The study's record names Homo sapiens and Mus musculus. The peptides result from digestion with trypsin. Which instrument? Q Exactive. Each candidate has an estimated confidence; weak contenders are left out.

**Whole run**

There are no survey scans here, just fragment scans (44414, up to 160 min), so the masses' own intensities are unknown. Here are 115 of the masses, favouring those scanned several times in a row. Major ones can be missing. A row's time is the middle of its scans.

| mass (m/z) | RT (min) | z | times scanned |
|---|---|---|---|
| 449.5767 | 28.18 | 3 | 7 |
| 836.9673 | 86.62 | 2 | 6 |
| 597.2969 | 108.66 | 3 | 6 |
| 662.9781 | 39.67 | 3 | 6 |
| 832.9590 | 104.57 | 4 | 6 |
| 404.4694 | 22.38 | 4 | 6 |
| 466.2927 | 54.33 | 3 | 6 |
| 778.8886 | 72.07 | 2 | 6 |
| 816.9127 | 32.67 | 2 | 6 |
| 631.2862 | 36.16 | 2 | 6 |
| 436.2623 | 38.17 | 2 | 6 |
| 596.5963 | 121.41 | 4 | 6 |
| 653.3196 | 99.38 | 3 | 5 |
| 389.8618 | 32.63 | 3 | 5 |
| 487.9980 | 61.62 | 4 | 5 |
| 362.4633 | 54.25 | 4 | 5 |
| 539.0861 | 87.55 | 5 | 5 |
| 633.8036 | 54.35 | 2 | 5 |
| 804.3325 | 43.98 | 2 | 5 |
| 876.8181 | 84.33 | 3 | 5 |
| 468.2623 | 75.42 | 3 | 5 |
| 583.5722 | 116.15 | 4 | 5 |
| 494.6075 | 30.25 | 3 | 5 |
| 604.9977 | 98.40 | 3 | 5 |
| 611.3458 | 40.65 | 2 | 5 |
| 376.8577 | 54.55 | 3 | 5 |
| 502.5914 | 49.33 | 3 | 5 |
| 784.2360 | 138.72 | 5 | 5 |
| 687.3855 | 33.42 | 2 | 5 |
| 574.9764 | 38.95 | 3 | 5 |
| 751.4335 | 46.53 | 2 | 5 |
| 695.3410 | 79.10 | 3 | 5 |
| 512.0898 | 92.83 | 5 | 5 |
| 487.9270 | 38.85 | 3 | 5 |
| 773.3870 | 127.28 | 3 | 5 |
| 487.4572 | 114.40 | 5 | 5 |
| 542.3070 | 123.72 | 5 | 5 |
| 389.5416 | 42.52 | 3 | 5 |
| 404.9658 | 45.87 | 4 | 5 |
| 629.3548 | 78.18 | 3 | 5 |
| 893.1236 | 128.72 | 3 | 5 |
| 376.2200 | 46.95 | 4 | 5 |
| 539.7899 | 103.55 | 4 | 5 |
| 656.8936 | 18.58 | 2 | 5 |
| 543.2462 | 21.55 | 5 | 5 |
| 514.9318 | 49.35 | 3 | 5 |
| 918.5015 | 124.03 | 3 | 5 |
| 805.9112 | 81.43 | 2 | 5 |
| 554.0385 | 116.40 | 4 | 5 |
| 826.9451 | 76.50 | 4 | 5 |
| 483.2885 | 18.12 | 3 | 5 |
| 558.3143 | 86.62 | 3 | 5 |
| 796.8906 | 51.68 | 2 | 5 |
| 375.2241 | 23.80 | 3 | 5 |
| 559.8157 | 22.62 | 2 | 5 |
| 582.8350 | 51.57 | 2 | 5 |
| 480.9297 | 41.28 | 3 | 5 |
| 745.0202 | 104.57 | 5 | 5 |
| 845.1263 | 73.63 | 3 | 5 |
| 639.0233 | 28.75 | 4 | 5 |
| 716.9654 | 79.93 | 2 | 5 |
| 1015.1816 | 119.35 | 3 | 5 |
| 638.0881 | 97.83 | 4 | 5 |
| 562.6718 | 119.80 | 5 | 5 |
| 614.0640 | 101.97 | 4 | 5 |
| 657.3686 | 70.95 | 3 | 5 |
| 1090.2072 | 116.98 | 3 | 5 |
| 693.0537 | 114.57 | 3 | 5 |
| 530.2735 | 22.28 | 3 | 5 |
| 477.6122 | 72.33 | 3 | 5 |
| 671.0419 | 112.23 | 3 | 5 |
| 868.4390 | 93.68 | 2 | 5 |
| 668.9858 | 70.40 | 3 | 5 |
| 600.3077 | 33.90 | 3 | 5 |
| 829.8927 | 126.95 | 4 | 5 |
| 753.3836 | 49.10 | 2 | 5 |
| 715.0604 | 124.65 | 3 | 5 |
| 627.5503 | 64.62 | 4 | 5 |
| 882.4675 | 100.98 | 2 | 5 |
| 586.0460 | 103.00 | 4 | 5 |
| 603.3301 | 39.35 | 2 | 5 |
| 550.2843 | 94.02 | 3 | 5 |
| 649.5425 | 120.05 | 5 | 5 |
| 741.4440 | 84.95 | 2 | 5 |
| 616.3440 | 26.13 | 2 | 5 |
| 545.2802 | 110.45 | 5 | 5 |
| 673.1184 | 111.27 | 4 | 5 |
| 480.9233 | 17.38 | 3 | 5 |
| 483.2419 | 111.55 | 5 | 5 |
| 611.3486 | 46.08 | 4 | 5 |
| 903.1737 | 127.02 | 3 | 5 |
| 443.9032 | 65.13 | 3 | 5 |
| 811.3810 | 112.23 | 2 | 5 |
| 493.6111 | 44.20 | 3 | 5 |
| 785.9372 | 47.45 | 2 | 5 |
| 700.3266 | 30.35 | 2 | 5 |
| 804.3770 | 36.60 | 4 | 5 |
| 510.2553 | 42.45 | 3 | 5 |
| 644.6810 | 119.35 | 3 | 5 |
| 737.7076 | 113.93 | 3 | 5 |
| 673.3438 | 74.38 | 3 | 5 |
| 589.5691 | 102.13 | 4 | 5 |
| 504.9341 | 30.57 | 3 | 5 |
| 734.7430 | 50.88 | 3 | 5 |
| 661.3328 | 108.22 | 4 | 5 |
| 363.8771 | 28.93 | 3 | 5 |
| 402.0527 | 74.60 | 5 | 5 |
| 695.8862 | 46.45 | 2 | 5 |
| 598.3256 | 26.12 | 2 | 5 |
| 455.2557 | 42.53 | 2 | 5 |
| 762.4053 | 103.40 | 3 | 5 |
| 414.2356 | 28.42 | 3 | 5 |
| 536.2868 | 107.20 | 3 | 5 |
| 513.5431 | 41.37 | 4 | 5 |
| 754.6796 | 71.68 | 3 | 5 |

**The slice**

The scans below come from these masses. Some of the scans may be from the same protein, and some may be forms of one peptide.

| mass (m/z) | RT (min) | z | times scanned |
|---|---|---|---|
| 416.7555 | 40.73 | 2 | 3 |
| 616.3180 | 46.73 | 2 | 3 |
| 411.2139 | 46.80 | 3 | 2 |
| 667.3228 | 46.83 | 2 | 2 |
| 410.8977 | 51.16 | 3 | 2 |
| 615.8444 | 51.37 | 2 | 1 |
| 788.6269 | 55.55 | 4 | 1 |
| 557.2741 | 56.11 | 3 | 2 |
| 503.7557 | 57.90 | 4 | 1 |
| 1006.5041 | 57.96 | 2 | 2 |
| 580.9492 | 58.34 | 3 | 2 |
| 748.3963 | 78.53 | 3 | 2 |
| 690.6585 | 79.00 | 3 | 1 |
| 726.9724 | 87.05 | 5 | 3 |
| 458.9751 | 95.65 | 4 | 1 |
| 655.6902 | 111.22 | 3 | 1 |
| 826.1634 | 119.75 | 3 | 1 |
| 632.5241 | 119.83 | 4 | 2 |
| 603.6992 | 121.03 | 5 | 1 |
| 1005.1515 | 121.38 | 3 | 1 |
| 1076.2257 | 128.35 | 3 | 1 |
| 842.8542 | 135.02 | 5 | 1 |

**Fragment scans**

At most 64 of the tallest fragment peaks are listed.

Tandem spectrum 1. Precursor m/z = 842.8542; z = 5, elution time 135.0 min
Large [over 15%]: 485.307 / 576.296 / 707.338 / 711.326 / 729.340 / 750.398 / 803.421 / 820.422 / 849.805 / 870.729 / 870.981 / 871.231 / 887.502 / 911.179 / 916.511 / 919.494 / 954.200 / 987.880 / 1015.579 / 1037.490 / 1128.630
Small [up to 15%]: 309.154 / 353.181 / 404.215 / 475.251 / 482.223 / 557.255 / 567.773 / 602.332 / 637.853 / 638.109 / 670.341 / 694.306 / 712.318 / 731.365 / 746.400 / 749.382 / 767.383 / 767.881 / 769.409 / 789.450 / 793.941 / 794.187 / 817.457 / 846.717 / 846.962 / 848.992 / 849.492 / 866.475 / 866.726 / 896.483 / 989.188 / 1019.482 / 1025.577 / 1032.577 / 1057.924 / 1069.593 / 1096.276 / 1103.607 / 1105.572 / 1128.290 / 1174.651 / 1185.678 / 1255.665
Best candidate: QLQEETPPGGPLTEALPPARKEGDLPPLWWYIVTRPR via the M+2 peak (0.90)
Protein: NADH dehydrogenase [ubiquinone] 1 beta subcomplex subunit 9 (NDUFB9, Q9Y6M9)
Interpreted peaks: 848.992 y13++, 817.457 y20+++, 849.805 y21+++, 887.502 y22+++, 911.179 y23+++, 954.200 y24+++, 987.880 y25+++, 1025.577 y26+++, 1057.924 y27+++, 1128.290 y30+++, 729.340 b6, 1037.490 b10, 353.181 b3-NH3, 482.223 b4-NH3, 711.326 b6-H2O, 712.318 b6-NH3, 1019.482 b10-H2O, 309.154 internal PPGG, 849.492 y13++ M+1, 1128.630 y30+++ M+1

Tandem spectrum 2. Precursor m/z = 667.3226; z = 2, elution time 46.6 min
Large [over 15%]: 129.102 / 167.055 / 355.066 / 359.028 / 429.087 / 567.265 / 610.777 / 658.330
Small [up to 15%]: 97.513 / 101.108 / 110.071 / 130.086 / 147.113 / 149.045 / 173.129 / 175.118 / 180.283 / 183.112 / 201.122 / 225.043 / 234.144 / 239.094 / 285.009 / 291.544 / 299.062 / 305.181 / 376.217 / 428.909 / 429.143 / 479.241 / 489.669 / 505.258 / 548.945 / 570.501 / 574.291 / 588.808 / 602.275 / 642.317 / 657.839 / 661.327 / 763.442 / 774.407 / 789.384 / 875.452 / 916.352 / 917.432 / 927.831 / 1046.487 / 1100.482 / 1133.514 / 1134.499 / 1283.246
Best candidate: LSSEQFHEAASK (0.99)
Protein: MICOS complex subunit MIC25 (CHCHD6, Q9BRQ6)
Interpreted peaks: 147.113 y1, 234.144 y2, 305.181 y3, 376.217 y4, 505.258 y5, 642.317 y6, 789.384 y7, 1046.487 y9, 1133.514 y10, 567.265 y10++, 610.777 y11++, 201.122 b2, 129.102 y1-H2O, 130.086 y1-NH3, 183.112 b2-H2O, 173.129 a2, 101.108 imm. K, 110.071 imm. H
Another precursor seems to contribute: ETSAATLSPGASSR (2+), giving 175.118 y1, 574.291 y6, 661.327 y7, 774.407 y8, 875.452 y9

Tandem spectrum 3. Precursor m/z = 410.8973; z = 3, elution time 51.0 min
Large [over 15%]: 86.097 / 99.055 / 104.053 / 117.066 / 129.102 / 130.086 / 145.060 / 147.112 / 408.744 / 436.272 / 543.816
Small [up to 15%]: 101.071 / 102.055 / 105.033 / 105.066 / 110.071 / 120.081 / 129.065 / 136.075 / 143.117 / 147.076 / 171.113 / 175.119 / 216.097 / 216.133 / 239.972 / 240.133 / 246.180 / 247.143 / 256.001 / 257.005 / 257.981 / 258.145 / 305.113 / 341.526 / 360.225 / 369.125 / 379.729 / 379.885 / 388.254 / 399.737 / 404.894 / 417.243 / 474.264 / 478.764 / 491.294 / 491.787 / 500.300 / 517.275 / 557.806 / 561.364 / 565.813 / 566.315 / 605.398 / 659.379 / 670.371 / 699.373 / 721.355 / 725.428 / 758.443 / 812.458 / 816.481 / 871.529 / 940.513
Best candidate: GSSQLVRDIQK (0.99)
Protein: Delta-1-pyrroline-5-carboxylate synthase (ALDH18A1, P54886)
Interpreted peaks: 147.112 y1, 388.254 y3, 659.379 y5, 758.443 y6, 379.729 y6++, 871.529 y7, 436.272 y7++, 500.300 y8++, 543.816 y9++, 145.060 b2, 478.764 b9++, 129.102 y1-H2O, 130.086 y1-NH3, 258.145 y2-NH3, 491.294 y8-H2O++, 491.787 y8-NH3++, 117.066 a2, 404.894 prec-H2O+++, 216.097 internal SQ, 86.097 imm. L/I, 101.071 imm. Q

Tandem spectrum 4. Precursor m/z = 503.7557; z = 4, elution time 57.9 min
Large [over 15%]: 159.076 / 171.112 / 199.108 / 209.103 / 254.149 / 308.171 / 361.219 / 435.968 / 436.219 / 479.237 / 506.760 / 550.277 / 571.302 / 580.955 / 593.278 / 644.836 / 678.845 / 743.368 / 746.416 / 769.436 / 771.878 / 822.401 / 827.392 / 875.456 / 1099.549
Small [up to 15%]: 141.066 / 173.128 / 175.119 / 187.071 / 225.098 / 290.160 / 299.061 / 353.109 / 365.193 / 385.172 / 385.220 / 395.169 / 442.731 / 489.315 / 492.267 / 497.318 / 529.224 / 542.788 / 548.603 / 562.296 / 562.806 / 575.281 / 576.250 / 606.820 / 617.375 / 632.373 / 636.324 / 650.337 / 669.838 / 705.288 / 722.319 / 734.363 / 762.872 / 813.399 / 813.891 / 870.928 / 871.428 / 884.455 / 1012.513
Best candidate: ASLPTGEGSISHEEQKSVR (0.99)
Protein: MICOS complex subunit MIC25 (CHCHD6, Q9BRQ6)
Interpreted peaks: 175.119 y1, 361.219 y3, 489.315 y4, 617.375 y5, 746.416 y6, 875.456 y7, 1012.513 y8, 506.760 y8++, 1099.549 y9, 550.277 y9++, 606.820 y10++, 650.337 y11++, 678.845 y12++, 743.368 y13++, 771.878 y14++, 822.401 y15++, 548.603 y15+++, 870.928 y16++, 580.955 y16+++, 435.968 y16++++, 159.076 b2, 365.193 y6-NH3++, 669.838 y12-H2O++, 734.363 y13-H2O++, 762.872 y14-H2O++, 813.399 y15-H2O++, 813.891 y15-NH3++, 141.066 b2-H2O, 254.149 b3-H2O, 171.112 internal PT-CO, 187.071 internal GE, 199.108 internal PT, 225.098 internal SH, 385.172 internal PTGE, 529.224 internal PTGEGS, 436.219 y16++++ M+1, 871.428 y16++ M+1
Another precursor seems to contribute: HAVGNNEFGTVDHERLSK (4+), giving 209.103 b2, 308.171 b3, 479.237 b5, 593.278 b6, 632.373 y5, 722.319 b7, 769.436 y6, 884.455 y7

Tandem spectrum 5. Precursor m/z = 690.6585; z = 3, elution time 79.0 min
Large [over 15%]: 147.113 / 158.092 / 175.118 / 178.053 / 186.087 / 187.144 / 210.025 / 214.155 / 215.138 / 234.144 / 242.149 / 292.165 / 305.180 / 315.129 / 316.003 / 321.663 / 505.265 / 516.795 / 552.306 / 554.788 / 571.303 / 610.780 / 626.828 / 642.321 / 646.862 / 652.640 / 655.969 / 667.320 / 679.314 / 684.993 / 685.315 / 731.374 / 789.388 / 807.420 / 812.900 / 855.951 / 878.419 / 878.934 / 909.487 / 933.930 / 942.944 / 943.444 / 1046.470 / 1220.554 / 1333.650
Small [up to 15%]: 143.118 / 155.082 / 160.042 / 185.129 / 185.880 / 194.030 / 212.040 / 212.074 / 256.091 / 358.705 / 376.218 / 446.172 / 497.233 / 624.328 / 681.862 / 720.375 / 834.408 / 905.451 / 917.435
Compared with scan 2, this peptide measures about 736.32 Da heavier. Recurring here: scan 2's y1, y2, y3, y4, y5, y6, y7 and y11++.
Best candidate: NAEMYKLSSEQFHEAASK (0.99)
Protein: MICOS complex subunit MIC25 (CHCHD6, Q9BRQ6)
Interpreted peaks: 147.113 y1, 234.144 y2, 305.180 y3, 376.218 y4, 505.265 y5, 642.321 y6, 321.663 y6++, 789.388 y7, 917.435 y8, 1220.554 y11, 610.780 y11++, 1333.650 y12, 667.320 y12++, 731.374 y13++, 812.900 y14++, 878.419 y15++, 942.944 y16++, 652.640 y17+++, 186.087 b2, 315.129 b3, 446.172 b4, 933.930 y16-H2O++, 158.092 a2, 292.165 internal YK, 943.444 y16++ M+1

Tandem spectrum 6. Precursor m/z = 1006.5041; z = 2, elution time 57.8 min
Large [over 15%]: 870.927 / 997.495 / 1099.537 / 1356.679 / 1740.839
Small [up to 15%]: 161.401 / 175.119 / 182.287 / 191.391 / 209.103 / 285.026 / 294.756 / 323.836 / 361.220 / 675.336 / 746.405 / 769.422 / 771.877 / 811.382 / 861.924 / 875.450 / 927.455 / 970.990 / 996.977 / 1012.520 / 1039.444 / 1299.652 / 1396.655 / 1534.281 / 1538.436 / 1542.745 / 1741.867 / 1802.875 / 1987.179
Same neutral mass as scan 4, in a different charge state and at about the same time. The peaks in common include scan 4's y1, y3, y6, y7, y8, y9, y14++ and y16++.
Best candidate: ASLPTGEGSISHEEQKSVR (0.99)
Protein: MICOS complex subunit MIC25 (CHCHD6, Q9BRQ6)
Interpreted peaks: 175.119 y1, 361.220 y3, 746.405 y6, 875.450 y7, 1012.520 y8, 1099.537 y9, 1299.652 y11, 1356.679 y12, 1542.745 y14, 771.877 y14++, 1740.839 y16, 870.927 y16++, 927.455 y17++, 970.990 y18++, 861.924 y16-H2O++, 997.495 prec-H2O++

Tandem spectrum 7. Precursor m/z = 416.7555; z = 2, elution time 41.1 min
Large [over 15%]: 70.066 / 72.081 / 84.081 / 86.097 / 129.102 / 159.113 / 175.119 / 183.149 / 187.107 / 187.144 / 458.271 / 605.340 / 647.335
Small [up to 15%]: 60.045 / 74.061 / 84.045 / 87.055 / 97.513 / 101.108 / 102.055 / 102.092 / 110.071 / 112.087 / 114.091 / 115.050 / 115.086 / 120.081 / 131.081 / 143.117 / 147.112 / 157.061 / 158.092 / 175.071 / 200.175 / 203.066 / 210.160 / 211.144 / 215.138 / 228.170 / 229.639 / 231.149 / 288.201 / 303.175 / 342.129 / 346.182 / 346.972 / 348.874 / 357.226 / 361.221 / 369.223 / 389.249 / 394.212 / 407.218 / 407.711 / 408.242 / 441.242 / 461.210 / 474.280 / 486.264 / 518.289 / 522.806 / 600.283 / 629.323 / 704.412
Best candidate: KVFPVSR (0.99)
Protein: GTPase Era, mitochondrial (ERAL1, O75616)
Interpreted peaks: 175.119 y1, 361.221 y3, 458.271 y4, 229.639 y4++, 605.340 y5, 303.175 y5++, 704.412 y6, 228.170 b2, 158.092 y1-NH3, 441.242 y4-NH3, 210.160 b2-H2O, 211.144 b2-NH3, 357.226 b3-H2O, 101.108 a1, 200.175 a2, 408.242 prec-NH3++, 60.045 imm. S, 70.066 imm. P, 72.081 imm. V, 84.081 imm. K-NH3, 112.087 imm. R-NH3, 120.081 imm. F

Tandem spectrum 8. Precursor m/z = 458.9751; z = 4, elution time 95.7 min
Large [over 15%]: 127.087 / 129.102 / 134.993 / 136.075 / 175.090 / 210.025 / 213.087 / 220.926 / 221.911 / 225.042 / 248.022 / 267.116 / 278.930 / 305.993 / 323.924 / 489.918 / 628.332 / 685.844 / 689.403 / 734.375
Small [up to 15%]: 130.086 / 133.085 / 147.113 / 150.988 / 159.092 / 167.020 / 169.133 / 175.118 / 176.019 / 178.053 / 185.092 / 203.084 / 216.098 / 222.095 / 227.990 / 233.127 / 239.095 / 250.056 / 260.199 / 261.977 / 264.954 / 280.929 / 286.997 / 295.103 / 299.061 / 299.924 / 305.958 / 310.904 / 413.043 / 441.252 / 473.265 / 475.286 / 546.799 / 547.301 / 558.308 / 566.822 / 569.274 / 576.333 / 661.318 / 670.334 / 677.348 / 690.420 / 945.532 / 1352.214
Best candidate: AMYPDYFAKREQWK (0.99)
Protein: NADH dehydrogenase [ubiquinone] 1 beta subcomplex subunit 9 (NDUFB9, Q9Y6M9)
Interpreted peaks: 147.113 y1, 945.532 y7, 473.265 y7++, 546.799 y8++, 628.332 y9++, 685.844 y10++, 734.375 y11++, 489.918 y11+++, 203.084 b2, 129.102 y1-H2O, 130.086 y1-NH3, 175.090 a2, 136.075 imm. Y, 159.092 imm. W, 547.301 y8++ M+1

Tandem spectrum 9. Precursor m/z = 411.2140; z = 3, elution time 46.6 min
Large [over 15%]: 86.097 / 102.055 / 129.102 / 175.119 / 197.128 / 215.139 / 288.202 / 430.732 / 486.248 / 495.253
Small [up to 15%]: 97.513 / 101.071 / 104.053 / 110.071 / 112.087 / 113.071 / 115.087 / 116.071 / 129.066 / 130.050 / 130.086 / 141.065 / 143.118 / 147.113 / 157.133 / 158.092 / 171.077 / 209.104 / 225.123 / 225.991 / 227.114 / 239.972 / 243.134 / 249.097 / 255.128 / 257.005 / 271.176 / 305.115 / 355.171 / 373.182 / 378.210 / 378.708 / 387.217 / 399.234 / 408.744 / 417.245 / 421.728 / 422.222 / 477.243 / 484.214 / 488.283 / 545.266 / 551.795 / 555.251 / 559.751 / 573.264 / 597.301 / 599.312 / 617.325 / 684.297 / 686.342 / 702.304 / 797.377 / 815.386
Best candidate: ELESREAELR (0.99)
Protein: MICOS complex subunit MIC25 (CHCHD6, Q9BRQ6)
Interpreted peaks: 175.119 y1, 288.202 y2, 417.245 y3, 488.283 y4, 617.325 y5, 387.217 y6++, 430.732 y7++, 495.253 y8++, 551.795 y9++, 243.134 b2, 815.386 b7, 158.092 y1-NH3, 271.176 y2-NH3, 399.234 y3-H2O, 599.312 y5-H2O, 378.210 y6-H2O++, 421.728 y7-H2O++, 422.222 y7-NH3++, 486.248 y8-H2O++, 225.123 b2-H2O, 597.301 b5-H2O, 797.377 b7-H2O, 102.055 a1, 215.139 a2, 355.171 internal ESR-H2O, 373.182 internal ESR, 86.097 imm. L/I, 112.087 imm. R-NH3

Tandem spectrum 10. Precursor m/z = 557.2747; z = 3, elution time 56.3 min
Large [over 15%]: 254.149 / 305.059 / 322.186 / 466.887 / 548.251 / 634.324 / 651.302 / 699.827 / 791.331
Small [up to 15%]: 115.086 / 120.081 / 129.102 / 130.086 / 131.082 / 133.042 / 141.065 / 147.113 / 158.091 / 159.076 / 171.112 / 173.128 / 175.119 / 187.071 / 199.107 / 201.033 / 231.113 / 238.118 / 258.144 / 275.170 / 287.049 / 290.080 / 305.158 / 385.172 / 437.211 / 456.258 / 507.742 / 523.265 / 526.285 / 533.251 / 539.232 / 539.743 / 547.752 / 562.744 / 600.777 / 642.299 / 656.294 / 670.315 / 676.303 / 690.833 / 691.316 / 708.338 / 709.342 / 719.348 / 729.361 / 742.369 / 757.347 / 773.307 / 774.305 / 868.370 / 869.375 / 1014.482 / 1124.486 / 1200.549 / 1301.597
Against scan 6, this peptide measures about 342.19 Da lighter. Shifted by that mass: scan 6's y7 to 533.251 (y4 here), y8 to 670.315 (y5 here), y9 to 757.347 (y6 here), y12 to 1014.482 (y9 here), y14 to 1200.549 (y11 here).
Best candidate: ASLPTGEGSISHEEQK (0.99)
Protein: MICOS complex subunit MIC25 (CHCHD6, Q9BRQ6)
Interpreted peaks: 147.113 y1, 275.170 y2, 533.251 y4, 670.315 y5, 757.347 y6, 1014.482 y9, 507.742 y9++, 1200.549 y11, 600.777 y11++, 1301.597 y12, 651.302 y12++, 699.827 y13++, 466.887 y13+++, 159.076 b2, 129.102 y1-H2O, 130.086 y1-NH3, 258.144 y2-NH3, 642.299 y12-H2O++, 691.316 y13-NH3++, 141.065 b2-H2O, 254.149 b3-H2O, 131.082 a2, 385.172 internal PTGE

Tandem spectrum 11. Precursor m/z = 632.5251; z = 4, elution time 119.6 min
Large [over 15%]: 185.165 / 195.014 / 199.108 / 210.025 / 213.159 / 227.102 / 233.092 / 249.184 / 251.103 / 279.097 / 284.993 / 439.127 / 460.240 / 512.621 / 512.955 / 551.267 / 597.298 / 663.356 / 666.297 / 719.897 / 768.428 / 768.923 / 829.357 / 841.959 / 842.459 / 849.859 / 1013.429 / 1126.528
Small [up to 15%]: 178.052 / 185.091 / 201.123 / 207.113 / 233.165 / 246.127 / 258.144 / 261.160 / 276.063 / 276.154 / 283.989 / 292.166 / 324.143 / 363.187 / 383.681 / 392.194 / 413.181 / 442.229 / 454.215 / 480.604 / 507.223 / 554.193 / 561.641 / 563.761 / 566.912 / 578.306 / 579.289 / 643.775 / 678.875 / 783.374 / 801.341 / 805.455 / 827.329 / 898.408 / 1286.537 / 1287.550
Best candidate: YDC[Carbamidomethyl]YKVPEWC[Carbamidomethyl]LDDWHPSEK (0.99)
Protein: NADH dehydrogenase [ubiquinone] 1 beta subcomplex subunit 9 (NDUFB9, Q9Y6M9)
Interpreted peaks: 276.154 y2, 363.187 y3, 460.240 y4, 597.298 y5, 783.374 y6, 392.194 y6++, 898.408 y7, 1013.429 y8, 507.223 y8++, 1126.528 y9, 563.761 y9++, 1286.537 y10, 643.775 y10++, 801.341 y12++, 849.859 y13++, 566.912 y13+++, 279.097 b2, 439.127 b3, 829.357 b6, 258.144 y2-H2O, 442.229 y4-H2O, 579.289 y5-H2O, 383.681 y6-NH3++, 251.103 a2, 413.181 internal PEW, 551.267 internal C[Carbamidomethyl]YKV, 1287.550 y10 M+1

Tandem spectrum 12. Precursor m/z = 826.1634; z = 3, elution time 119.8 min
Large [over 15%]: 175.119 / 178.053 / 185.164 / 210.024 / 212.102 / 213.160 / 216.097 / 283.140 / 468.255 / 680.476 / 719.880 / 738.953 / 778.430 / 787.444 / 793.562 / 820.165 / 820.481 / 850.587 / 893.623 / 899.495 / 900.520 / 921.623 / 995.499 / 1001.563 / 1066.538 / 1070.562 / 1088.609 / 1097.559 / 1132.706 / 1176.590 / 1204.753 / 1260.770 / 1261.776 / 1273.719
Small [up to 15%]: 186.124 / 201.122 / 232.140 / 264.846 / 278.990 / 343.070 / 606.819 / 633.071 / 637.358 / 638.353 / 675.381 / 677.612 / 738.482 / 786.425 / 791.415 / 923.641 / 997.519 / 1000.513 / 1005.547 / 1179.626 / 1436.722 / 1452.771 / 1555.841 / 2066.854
Best candidate: VLRVVLLGAPNAGKSTLSNQLLGR (0.99)
Protein: GTPase Era, mitochondrial (ERAL1, O75616)
Interpreted peaks: 175.119 y1, 232.140 y2, 787.444 y7, 900.520 y8, 1001.563 y9, 1088.609 y10, 1273.719 y12, 637.358 y12++, 1555.841 y15, 778.430 y15++, 213.160 b2, 680.476 b6, 793.562 b7, 850.587 b8, 921.623 b9, 1132.706 b11, 1260.770 b13, 185.164 a2, 893.623 a9, 820.165 prec-H2O+++, 820.481 prec-NH3+++, 186.124 internal GK, 201.122 internal LS, 212.102 internal PN, 283.140 internal APN, 468.255 internal PNAGK

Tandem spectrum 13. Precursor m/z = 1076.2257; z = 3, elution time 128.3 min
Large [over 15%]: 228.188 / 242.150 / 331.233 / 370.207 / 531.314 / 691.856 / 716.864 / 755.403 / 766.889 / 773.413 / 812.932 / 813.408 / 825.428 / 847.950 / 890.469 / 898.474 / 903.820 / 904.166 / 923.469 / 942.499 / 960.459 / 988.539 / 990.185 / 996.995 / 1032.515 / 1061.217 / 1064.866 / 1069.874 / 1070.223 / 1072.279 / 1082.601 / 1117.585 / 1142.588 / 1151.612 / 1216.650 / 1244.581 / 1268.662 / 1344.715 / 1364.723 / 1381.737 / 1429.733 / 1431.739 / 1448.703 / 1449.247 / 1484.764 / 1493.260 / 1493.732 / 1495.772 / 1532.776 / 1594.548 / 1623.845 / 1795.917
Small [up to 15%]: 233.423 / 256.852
Best candidate: LQQENSILRDALNQATSQVESKQNAELAK (0.99)
Protein: Ribosome-binding protein 1 (RRBP1, Q9P2E9)
Interpreted peaks: 331.233 y3, 531.314 y5, 773.413 y7, 988.539 y9, 1117.585 y10, 1216.650 y11, 1344.715 y12, 1431.739 y13, 1532.776 y14, 766.889 y14++, 923.469 y17++, 1364.723 y25++, 1493.260 y27++, 242.150 b2, 370.207 b3, 813.408 b7, 1082.601 b9, 1268.662 b11, 1381.737 b12, 1495.772 b13, 1623.845 b14, 847.950 b15++, 1795.917 b16, 898.474 b16++, 1448.703 b26++, 755.403 y7-H2O, 1142.588 y21-NH3++, 1484.764 y27-NH3++, 996.995 b18-H2O++, 1070.223 prec-H2O+++

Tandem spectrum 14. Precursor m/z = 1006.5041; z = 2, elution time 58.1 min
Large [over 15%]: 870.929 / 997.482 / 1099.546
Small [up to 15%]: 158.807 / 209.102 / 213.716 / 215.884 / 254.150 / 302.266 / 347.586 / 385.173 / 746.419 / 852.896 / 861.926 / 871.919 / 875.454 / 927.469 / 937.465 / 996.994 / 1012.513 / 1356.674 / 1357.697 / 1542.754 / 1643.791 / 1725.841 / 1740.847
The same precursor as scan 6 and at about the same time. Recurring here: scan 6's y7, y8, y9, y12, y14, y16, y16++ and y17++.
Best candidate: ASLPTGEGSISHEEQKSVR (0.99)
Protein: MICOS complex subunit MIC25 (CHCHD6, Q9BRQ6)
Interpreted peaks: 746.419 y6, 875.454 y7, 1012.513 y8, 1099.546 y9, 1356.674 y12, 1542.754 y14, 1643.791 y15, 1740.847 y16, 870.929 y16++, 927.469 y17++, 861.926 y16-H2O++, 254.150 b3-H2O, 385.173 internal PTGE

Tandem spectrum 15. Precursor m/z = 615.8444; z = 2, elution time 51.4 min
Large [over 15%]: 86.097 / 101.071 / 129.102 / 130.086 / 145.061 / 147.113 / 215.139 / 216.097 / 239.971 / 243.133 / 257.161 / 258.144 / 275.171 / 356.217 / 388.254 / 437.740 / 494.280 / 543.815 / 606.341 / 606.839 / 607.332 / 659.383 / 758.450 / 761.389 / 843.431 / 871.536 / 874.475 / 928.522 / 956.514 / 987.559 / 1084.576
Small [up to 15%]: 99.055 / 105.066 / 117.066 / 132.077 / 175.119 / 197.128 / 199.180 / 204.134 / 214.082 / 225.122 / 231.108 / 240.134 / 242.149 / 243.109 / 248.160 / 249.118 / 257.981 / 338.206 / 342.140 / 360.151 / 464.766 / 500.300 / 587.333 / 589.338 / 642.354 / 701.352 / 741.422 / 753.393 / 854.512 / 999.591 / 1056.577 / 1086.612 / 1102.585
The same neutral mass as scan 3, in a different charge state and at about the same time. The peaks in common include that scan's b2, y1, y3, y5, y6, y7, y8++ and y9++.
Best candidate: GSSQLVRDIQK (0.99)
Protein: Delta-1-pyrroline-5-carboxylate synthase (ALDH18A1, P54886)
Interpreted peaks: 147.113 y1, 275.171 y2, 388.254 y3, 659.383 y5, 758.450 y6, 871.536 y7, 999.591 y8, 500.300 y8++, 543.815 y9++, 587.333 y10++, 145.061 b2, 360.151 b4, 843.431 b8, 956.514 b9, 1084.576 b10, 129.102 y1-H2O, 130.086 y1-NH3, 257.161 y2-H2O, 258.144 y2-NH3, 642.354 y5-NH3, 741.422 y6-NH3, 854.512 y7-NH3, 214.082 b3-H2O, 342.140 b4-H2O, 117.066 a2, 928.522 a9, 1056.577 a10, 606.839 prec-H2O++, 607.332 prec-NH3++, 216.097 internal SQ, 242.149 internal QL, 86.097 imm. L/I, 101.071 imm. Q
Another precursor seems to contribute: ELIIGDRQTGK (2+), giving 204.134 y2, 243.133 b2, 356.217 b3, 589.338 y5, 761.389 y7, 874.475 y8, 987.559 y9

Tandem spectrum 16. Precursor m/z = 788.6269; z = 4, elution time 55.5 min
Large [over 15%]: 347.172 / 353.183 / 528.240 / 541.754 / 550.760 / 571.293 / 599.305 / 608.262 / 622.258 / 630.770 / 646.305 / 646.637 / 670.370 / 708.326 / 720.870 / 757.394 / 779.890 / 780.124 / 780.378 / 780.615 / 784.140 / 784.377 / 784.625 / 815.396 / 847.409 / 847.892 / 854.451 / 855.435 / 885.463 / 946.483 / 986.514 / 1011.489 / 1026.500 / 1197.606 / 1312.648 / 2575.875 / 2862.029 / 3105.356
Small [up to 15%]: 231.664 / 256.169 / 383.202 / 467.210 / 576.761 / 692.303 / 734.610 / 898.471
Best candidate: QAFHSHPGTHC[Carbamidomethyl]PSPAVKDPNTQSVGNPQR (0.90)
Protein: GTPase Era, mitochondrial (ERAL1, O75616)
Interpreted peaks: 571.293 y5, 670.370 y6, 757.394 y7, 885.463 y8, 986.514 y9, 1197.606 y11, 599.305 y11++, 1312.648 y12, 720.870 y13++, 854.451 y16++, 946.483 y18++, 1026.500 y19++, 815.396 y23+++, 347.172 b3, 708.326 b6, 550.760 b10++, 630.770 b11++, 383.202 y3-NH3, 467.210 b4-NH3, 541.754 b10-H2O++, 622.258 b11-NH3++, 847.892 b16-NH3++, 784.140 prec-H2O++++, 784.377 prec-NH3++++, 353.183 internal PSPA, 784.625 prec-NH3++++ M+1

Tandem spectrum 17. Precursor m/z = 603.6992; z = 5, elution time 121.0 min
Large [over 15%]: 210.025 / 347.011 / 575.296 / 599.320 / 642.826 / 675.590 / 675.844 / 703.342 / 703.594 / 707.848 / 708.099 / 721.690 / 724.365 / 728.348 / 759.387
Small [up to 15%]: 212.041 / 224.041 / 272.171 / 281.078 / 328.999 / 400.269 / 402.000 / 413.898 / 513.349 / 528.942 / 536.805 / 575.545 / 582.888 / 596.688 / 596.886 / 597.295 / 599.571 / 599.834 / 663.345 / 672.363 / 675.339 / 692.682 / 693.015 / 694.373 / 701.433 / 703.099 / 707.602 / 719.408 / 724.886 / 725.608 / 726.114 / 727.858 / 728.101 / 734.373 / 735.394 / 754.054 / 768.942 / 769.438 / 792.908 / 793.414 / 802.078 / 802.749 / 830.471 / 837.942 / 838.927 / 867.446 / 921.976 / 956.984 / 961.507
Best candidate: NAEMYKLSSEQFHEAASKMESTIKPR via the M+2 peak (0.90)
Protein: MICOS complex subunit MIC25 (CHCHD6, Q9BRQ6)
Interpreted peaks: 272.171 y2, 400.269 y3, 513.349 y4, 701.433 y6, 830.471 y7, 961.507 y8, 792.908 y14++, 528.942 y14+++, 692.682 y18+++, 721.690 y19+++, 759.387 y20+++, 802.078 y21+++, 728.348 b19+++, 536.805 y9-NH3++, 921.976 y16-NH3++, 693.015 y18+++ M+1, 793.414 y14++ M+1

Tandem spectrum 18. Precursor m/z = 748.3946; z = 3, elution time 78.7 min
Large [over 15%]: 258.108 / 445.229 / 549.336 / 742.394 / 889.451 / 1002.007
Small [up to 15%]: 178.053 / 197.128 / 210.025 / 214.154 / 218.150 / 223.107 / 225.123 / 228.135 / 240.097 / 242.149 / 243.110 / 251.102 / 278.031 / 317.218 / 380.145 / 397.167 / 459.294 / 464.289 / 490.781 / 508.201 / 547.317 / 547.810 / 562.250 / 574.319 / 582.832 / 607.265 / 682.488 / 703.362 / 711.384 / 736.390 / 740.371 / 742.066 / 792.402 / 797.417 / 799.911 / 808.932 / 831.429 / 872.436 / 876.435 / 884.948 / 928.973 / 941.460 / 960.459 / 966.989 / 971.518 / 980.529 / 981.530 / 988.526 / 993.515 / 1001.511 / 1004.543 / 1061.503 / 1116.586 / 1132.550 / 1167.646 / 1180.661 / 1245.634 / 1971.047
Best candidate: QLEEKEKLLATEQEDAAVAK (0.99)
Protein: Ribosome-binding protein 1 (RRBP1, Q9P2E9)
Interpreted peaks: 218.150 y2, 317.218 y3, 459.294 y5, 574.319 y6, 703.362 y7, 831.429 y8, 960.459 y9, 1061.503 y10, 1132.550 y11, 1245.634 y12, 1001.511 y18++, 242.149 b2, 799.911 y15-NH3++, 225.123 b2-NH3, 980.529 b8-H2O, 981.530 b8-NH3, 490.781 b8-H2O++, 547.317 b9-H2O++, 547.810 b9-NH3++, 582.832 b10-H2O++, 214.154 a2, 742.394 prec-H2O+++, 258.108 internal DAA

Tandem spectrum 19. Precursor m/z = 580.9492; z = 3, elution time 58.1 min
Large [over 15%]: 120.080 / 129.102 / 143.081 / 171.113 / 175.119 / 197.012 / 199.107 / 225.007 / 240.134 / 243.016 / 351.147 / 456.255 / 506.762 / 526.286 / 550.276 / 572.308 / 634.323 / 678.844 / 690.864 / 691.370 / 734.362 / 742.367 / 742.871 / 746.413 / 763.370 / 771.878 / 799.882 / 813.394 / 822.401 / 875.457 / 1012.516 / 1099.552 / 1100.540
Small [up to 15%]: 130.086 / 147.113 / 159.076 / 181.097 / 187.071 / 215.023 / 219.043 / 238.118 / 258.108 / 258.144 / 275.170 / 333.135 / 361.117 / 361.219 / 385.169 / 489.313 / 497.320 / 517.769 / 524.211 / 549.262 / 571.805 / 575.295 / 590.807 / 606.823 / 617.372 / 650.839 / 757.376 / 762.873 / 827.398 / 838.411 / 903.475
Compared with scan 6, this peptide measures about 271.17 Da lighter. The peaks in common include scan 6's y1, y3, y6, y7, y8, y9 and y14++.
Best candidate: PTGEGSISHEEQKSVR (0.90)
Protein: MICOS complex subunit MIC25 (CHCHD6, Q9BRQ6)
Interpreted peaks: 175.119 y1, 361.219 y3, 489.313 y4, 617.372 y5, 746.413 y6, 875.457 y7, 1012.516 y8, 506.762 y8++, 1099.552 y9, 550.276 y9++, 606.823 y10++, 678.844 y12++, 771.878 y14++, 822.401 y15++, 199.107 b2, 385.169 b4, 734.362 y13-H2O++, 762.873 y14-H2O++, 763.370 y14-NH3++, 813.394 y15-H2O++, 181.097 b2-H2O, 238.118 b3-H2O, 171.113 a2, 159.076 internal TG, 187.071 internal GE, 240.134 internal GSI-H2O, 258.108 internal EQ, 258.144 internal GSI, 524.211 internal HEEQ

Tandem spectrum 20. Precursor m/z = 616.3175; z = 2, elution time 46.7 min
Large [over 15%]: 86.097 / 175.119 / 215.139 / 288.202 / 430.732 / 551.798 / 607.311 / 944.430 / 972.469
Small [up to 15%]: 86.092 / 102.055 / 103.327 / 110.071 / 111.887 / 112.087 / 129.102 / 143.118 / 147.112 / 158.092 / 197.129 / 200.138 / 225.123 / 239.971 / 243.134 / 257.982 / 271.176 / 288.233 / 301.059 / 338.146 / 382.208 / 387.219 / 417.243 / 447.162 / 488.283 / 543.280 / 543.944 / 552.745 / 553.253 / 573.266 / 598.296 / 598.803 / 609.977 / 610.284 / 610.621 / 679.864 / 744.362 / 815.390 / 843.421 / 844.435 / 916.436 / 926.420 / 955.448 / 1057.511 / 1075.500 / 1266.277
The same neutral mass as scan 9, in a different charge state and at about the same time. The peaks in common include scan 9's b7, y1, y2, y3, y4, y6++, y7++ and y9++.
Best candidate: ELESREAELR (0.99)
Protein: MICOS complex subunit MIC25 (CHCHD6, Q9BRQ6)
Interpreted peaks: 175.119 y1, 288.202 y2, 417.243 y3, 488.283 y4, 387.219 y6++, 430.732 y7++, 551.798 y9++, 243.134 b2, 815.390 b7, 944.430 b8, 1057.511 b9, 158.092 y1-NH3, 271.176 y2-NH3, 843.421 y7-NH3, 972.469 y8-NH3, 543.280 y9-NH3++, 225.123 b2-H2O, 926.420 b8-H2O, 102.055 a1, 215.139 a2, 916.436 a8, 607.311 prec-H2O++, 86.097 imm. L/I, 112.087 imm. R-NH3

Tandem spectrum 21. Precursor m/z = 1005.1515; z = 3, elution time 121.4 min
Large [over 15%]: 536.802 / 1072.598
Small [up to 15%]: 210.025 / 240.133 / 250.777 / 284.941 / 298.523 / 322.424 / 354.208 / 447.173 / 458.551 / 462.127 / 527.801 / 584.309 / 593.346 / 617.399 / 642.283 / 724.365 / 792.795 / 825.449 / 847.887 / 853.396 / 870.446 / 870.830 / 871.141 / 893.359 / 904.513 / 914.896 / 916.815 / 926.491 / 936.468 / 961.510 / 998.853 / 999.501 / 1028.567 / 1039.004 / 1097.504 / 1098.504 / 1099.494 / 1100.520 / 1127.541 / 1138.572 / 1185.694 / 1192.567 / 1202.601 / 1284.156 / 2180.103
Best candidate: N[Deamidated]AEMYKLSSEQFHEAASKMESTIKPR (0.45); alternatively NAEMYKLSSEQFHEAASKMESTIKPR via the M+1 peak (0.15); alternatively none of these (0.40)
Either deamidation, or the instrument picked a heavier isotope.
Protein: MICOS complex subunit MIC25 (CHCHD6, Q9BRQ6), if the peptide is right
Interpreted peaks for the leading candidate: 961.510 y8, 1138.572 y20++, 1202.601 y21++, 1284.156 y22++, 1072.598 y9-NH3, 536.802 y9-NH3++

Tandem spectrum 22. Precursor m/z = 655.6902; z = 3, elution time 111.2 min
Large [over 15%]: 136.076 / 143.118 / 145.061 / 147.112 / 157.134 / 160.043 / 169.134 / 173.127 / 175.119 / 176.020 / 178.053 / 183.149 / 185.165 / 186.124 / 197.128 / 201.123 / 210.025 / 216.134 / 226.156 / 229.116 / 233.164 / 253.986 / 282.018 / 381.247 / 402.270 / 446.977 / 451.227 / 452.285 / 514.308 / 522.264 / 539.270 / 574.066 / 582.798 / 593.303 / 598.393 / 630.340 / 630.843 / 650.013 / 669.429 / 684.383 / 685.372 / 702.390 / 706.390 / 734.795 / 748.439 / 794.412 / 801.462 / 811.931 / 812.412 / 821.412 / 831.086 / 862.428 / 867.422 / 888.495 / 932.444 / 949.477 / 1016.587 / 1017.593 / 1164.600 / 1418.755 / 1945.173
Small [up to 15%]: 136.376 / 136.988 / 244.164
Best candidate: RLPFSTVSKQDLAAFER (0.99)
Protein: D-2-hydroxyglutarate dehydrogenase, mitochondrial (D2HGDH, Q8N465)
Interpreted peaks: 175.119 y1, 451.227 y3, 522.264 y4, 593.303 y5, 706.390 y6, 821.412 y7, 949.477 y8, 1164.600 y10, 582.798 y10++, 514.308 b4, 702.390 b6, 801.462 b7, 888.495 b8, 1016.587 b9, 630.340 b11++, 932.444 y8-NH3, 684.383 b6-H2O, 685.372 b6-NH3, 650.013 prec-NH3+++, 630.843 b11++ M+1

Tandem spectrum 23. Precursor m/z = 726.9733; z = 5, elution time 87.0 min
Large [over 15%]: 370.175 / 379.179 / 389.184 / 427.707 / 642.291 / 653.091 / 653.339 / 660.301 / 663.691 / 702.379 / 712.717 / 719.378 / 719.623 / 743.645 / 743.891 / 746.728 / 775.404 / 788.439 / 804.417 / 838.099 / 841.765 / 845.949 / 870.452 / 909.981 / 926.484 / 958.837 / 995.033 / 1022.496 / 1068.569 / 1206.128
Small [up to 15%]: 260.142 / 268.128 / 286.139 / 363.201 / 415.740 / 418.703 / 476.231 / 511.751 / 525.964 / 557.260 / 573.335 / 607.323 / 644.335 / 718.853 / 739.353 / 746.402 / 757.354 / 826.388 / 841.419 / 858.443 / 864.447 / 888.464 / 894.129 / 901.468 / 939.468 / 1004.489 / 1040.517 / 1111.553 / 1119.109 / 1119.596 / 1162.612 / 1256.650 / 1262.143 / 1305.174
Best candidate: MKEPSSPPPAPTSSTFGLQDGNLRAPHKESTLPR (0.99)
Protein: MICOS complex subunit MIC25 (CHCHD6, Q9BRQ6)
Interpreted peaks: 573.335 y5, 702.379 y6, 415.740 y7++, 788.439 y14++, 525.964 y14+++, 845.949 y15++, 909.981 y16++, 995.033 y18++, 663.691 y18+++, 1068.569 y19++, 712.717 y19+++, 746.402 y20+++, 1162.612 y21++, 775.404 y21+++, 1206.128 y22++, 804.417 y22+++, 1256.650 y23++, 838.099 y23+++, 1305.174 y24++, 870.452 y24+++, 894.129 y25+++, 926.484 y26+++, 958.837 y27+++, 260.142 b2, 389.184 b3, 660.301 b6, 757.354 b7, 379.179 b7++, 427.707 b8++, 476.231 b9++, 1022.496 b10, 511.751 b10++, 901.468 y16-NH3++, 642.291 b6-H2O, 370.175 b7-H2O++, 418.703 b8-H2O++, 1004.489 b10-H2O, 268.128 internal PTS-H2O, 286.139 internal PTS, 363.201 internal PPPA

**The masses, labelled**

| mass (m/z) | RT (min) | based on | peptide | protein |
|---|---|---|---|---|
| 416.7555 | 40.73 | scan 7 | KVFPVSR | ERAL1 |
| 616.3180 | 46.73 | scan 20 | ELESREAELR | CHCHD6 |
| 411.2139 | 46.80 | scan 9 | ELESREAELR | CHCHD6 |
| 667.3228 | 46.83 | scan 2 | LSSEQFHEAASK | CHCHD6 |
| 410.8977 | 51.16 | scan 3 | GSSQLVRDIQK | ALDH18A1 |
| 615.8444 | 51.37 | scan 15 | GSSQLVRDIQK | ALDH18A1 |
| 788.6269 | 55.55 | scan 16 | QAFHSHPGTHC[Carbamidomethyl]PSPAVKDPNTQSVGNPQR | ERAL1 |
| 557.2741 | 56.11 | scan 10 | ASLPTGEGSISHEEQK | CHCHD6 |
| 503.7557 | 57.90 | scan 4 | ASLPTGEGSISHEEQKSVR | CHCHD6 |
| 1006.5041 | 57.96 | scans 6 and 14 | ASLPTGEGSISHEEQKSVR | CHCHD6 |
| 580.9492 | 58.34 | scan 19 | PTGEGSISHEEQKSVR | CHCHD6 |
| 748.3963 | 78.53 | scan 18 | QLEEKEKLLATEQEDAAVAK | RRBP1 |
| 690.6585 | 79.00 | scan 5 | NAEMYKLSSEQFHEAASK | CHCHD6 |
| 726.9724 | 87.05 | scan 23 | MKEPSSPPPAPTSSTFGLQDGNLRAPHKESTLPR | CHCHD6 |
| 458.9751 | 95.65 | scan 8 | AMYPDYFAKREQWK | NDUFB9 |
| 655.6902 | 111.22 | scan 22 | RLPFSTVSKQDLAAFER | D2HGDH |
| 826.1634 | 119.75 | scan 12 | VLRVVLLGAPNAGKSTLSNQLLGR | ERAL1 |
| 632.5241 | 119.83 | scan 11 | YDC[Carbamidomethyl]YKVPEWC[Carbamidomethyl]LDDWHPSEK | NDUFB9 |
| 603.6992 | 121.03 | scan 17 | NAEMYKLSSEQFHEAASKMESTIKPR via the M+2 peak | CHCHD6 |
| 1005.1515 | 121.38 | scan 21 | N[Deamidated]AEMYKLSSEQFHEAASKMESTIKPR (only a guess) | CHCHD6, if the peptide is right |
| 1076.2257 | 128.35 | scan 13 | LQQENSILRDALNQATSQVESKQNAELAK | RRBP1 |
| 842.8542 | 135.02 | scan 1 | QLQEETPPGGPLTEALPPARKEGDLPPLWWYIVTRPR via the M+2 peak | NDUFB9 |

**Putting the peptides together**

- Scans 1, 8 and 11: 3 peptides of NADH dehydrogenase [ubiquinone] 1 beta subcomplex subunit 9 (NDUFB9, Q9Y6M9). These scans cover residues 94-126 and 139-175 of its 179 residues.
- Scans 2, 4, 5, 6, 9, 10, 14, 17, 19, 20 and 23: 8 peptides of MICOS complex subunit MIC25 (CHCHD6, Q9BRQ6). These scans cover residues 38-71, 118-136, 140-149 and 166-191 of its 235 residues. Scan 21 may belong here too.
- Scans 7, 12 and 16: 3 peptides of GTPase Era, mitochondrial (ERAL1, O75616). These scans cover residues 113-143 and 268-296 of its 437 residues.
- Scans 13 and 18: 2 peptides of Ribosome-binding protein 1 (RRBP1, Q9P2E9). These scans cover residues 701-720 and 798-826 of its 1410 residues.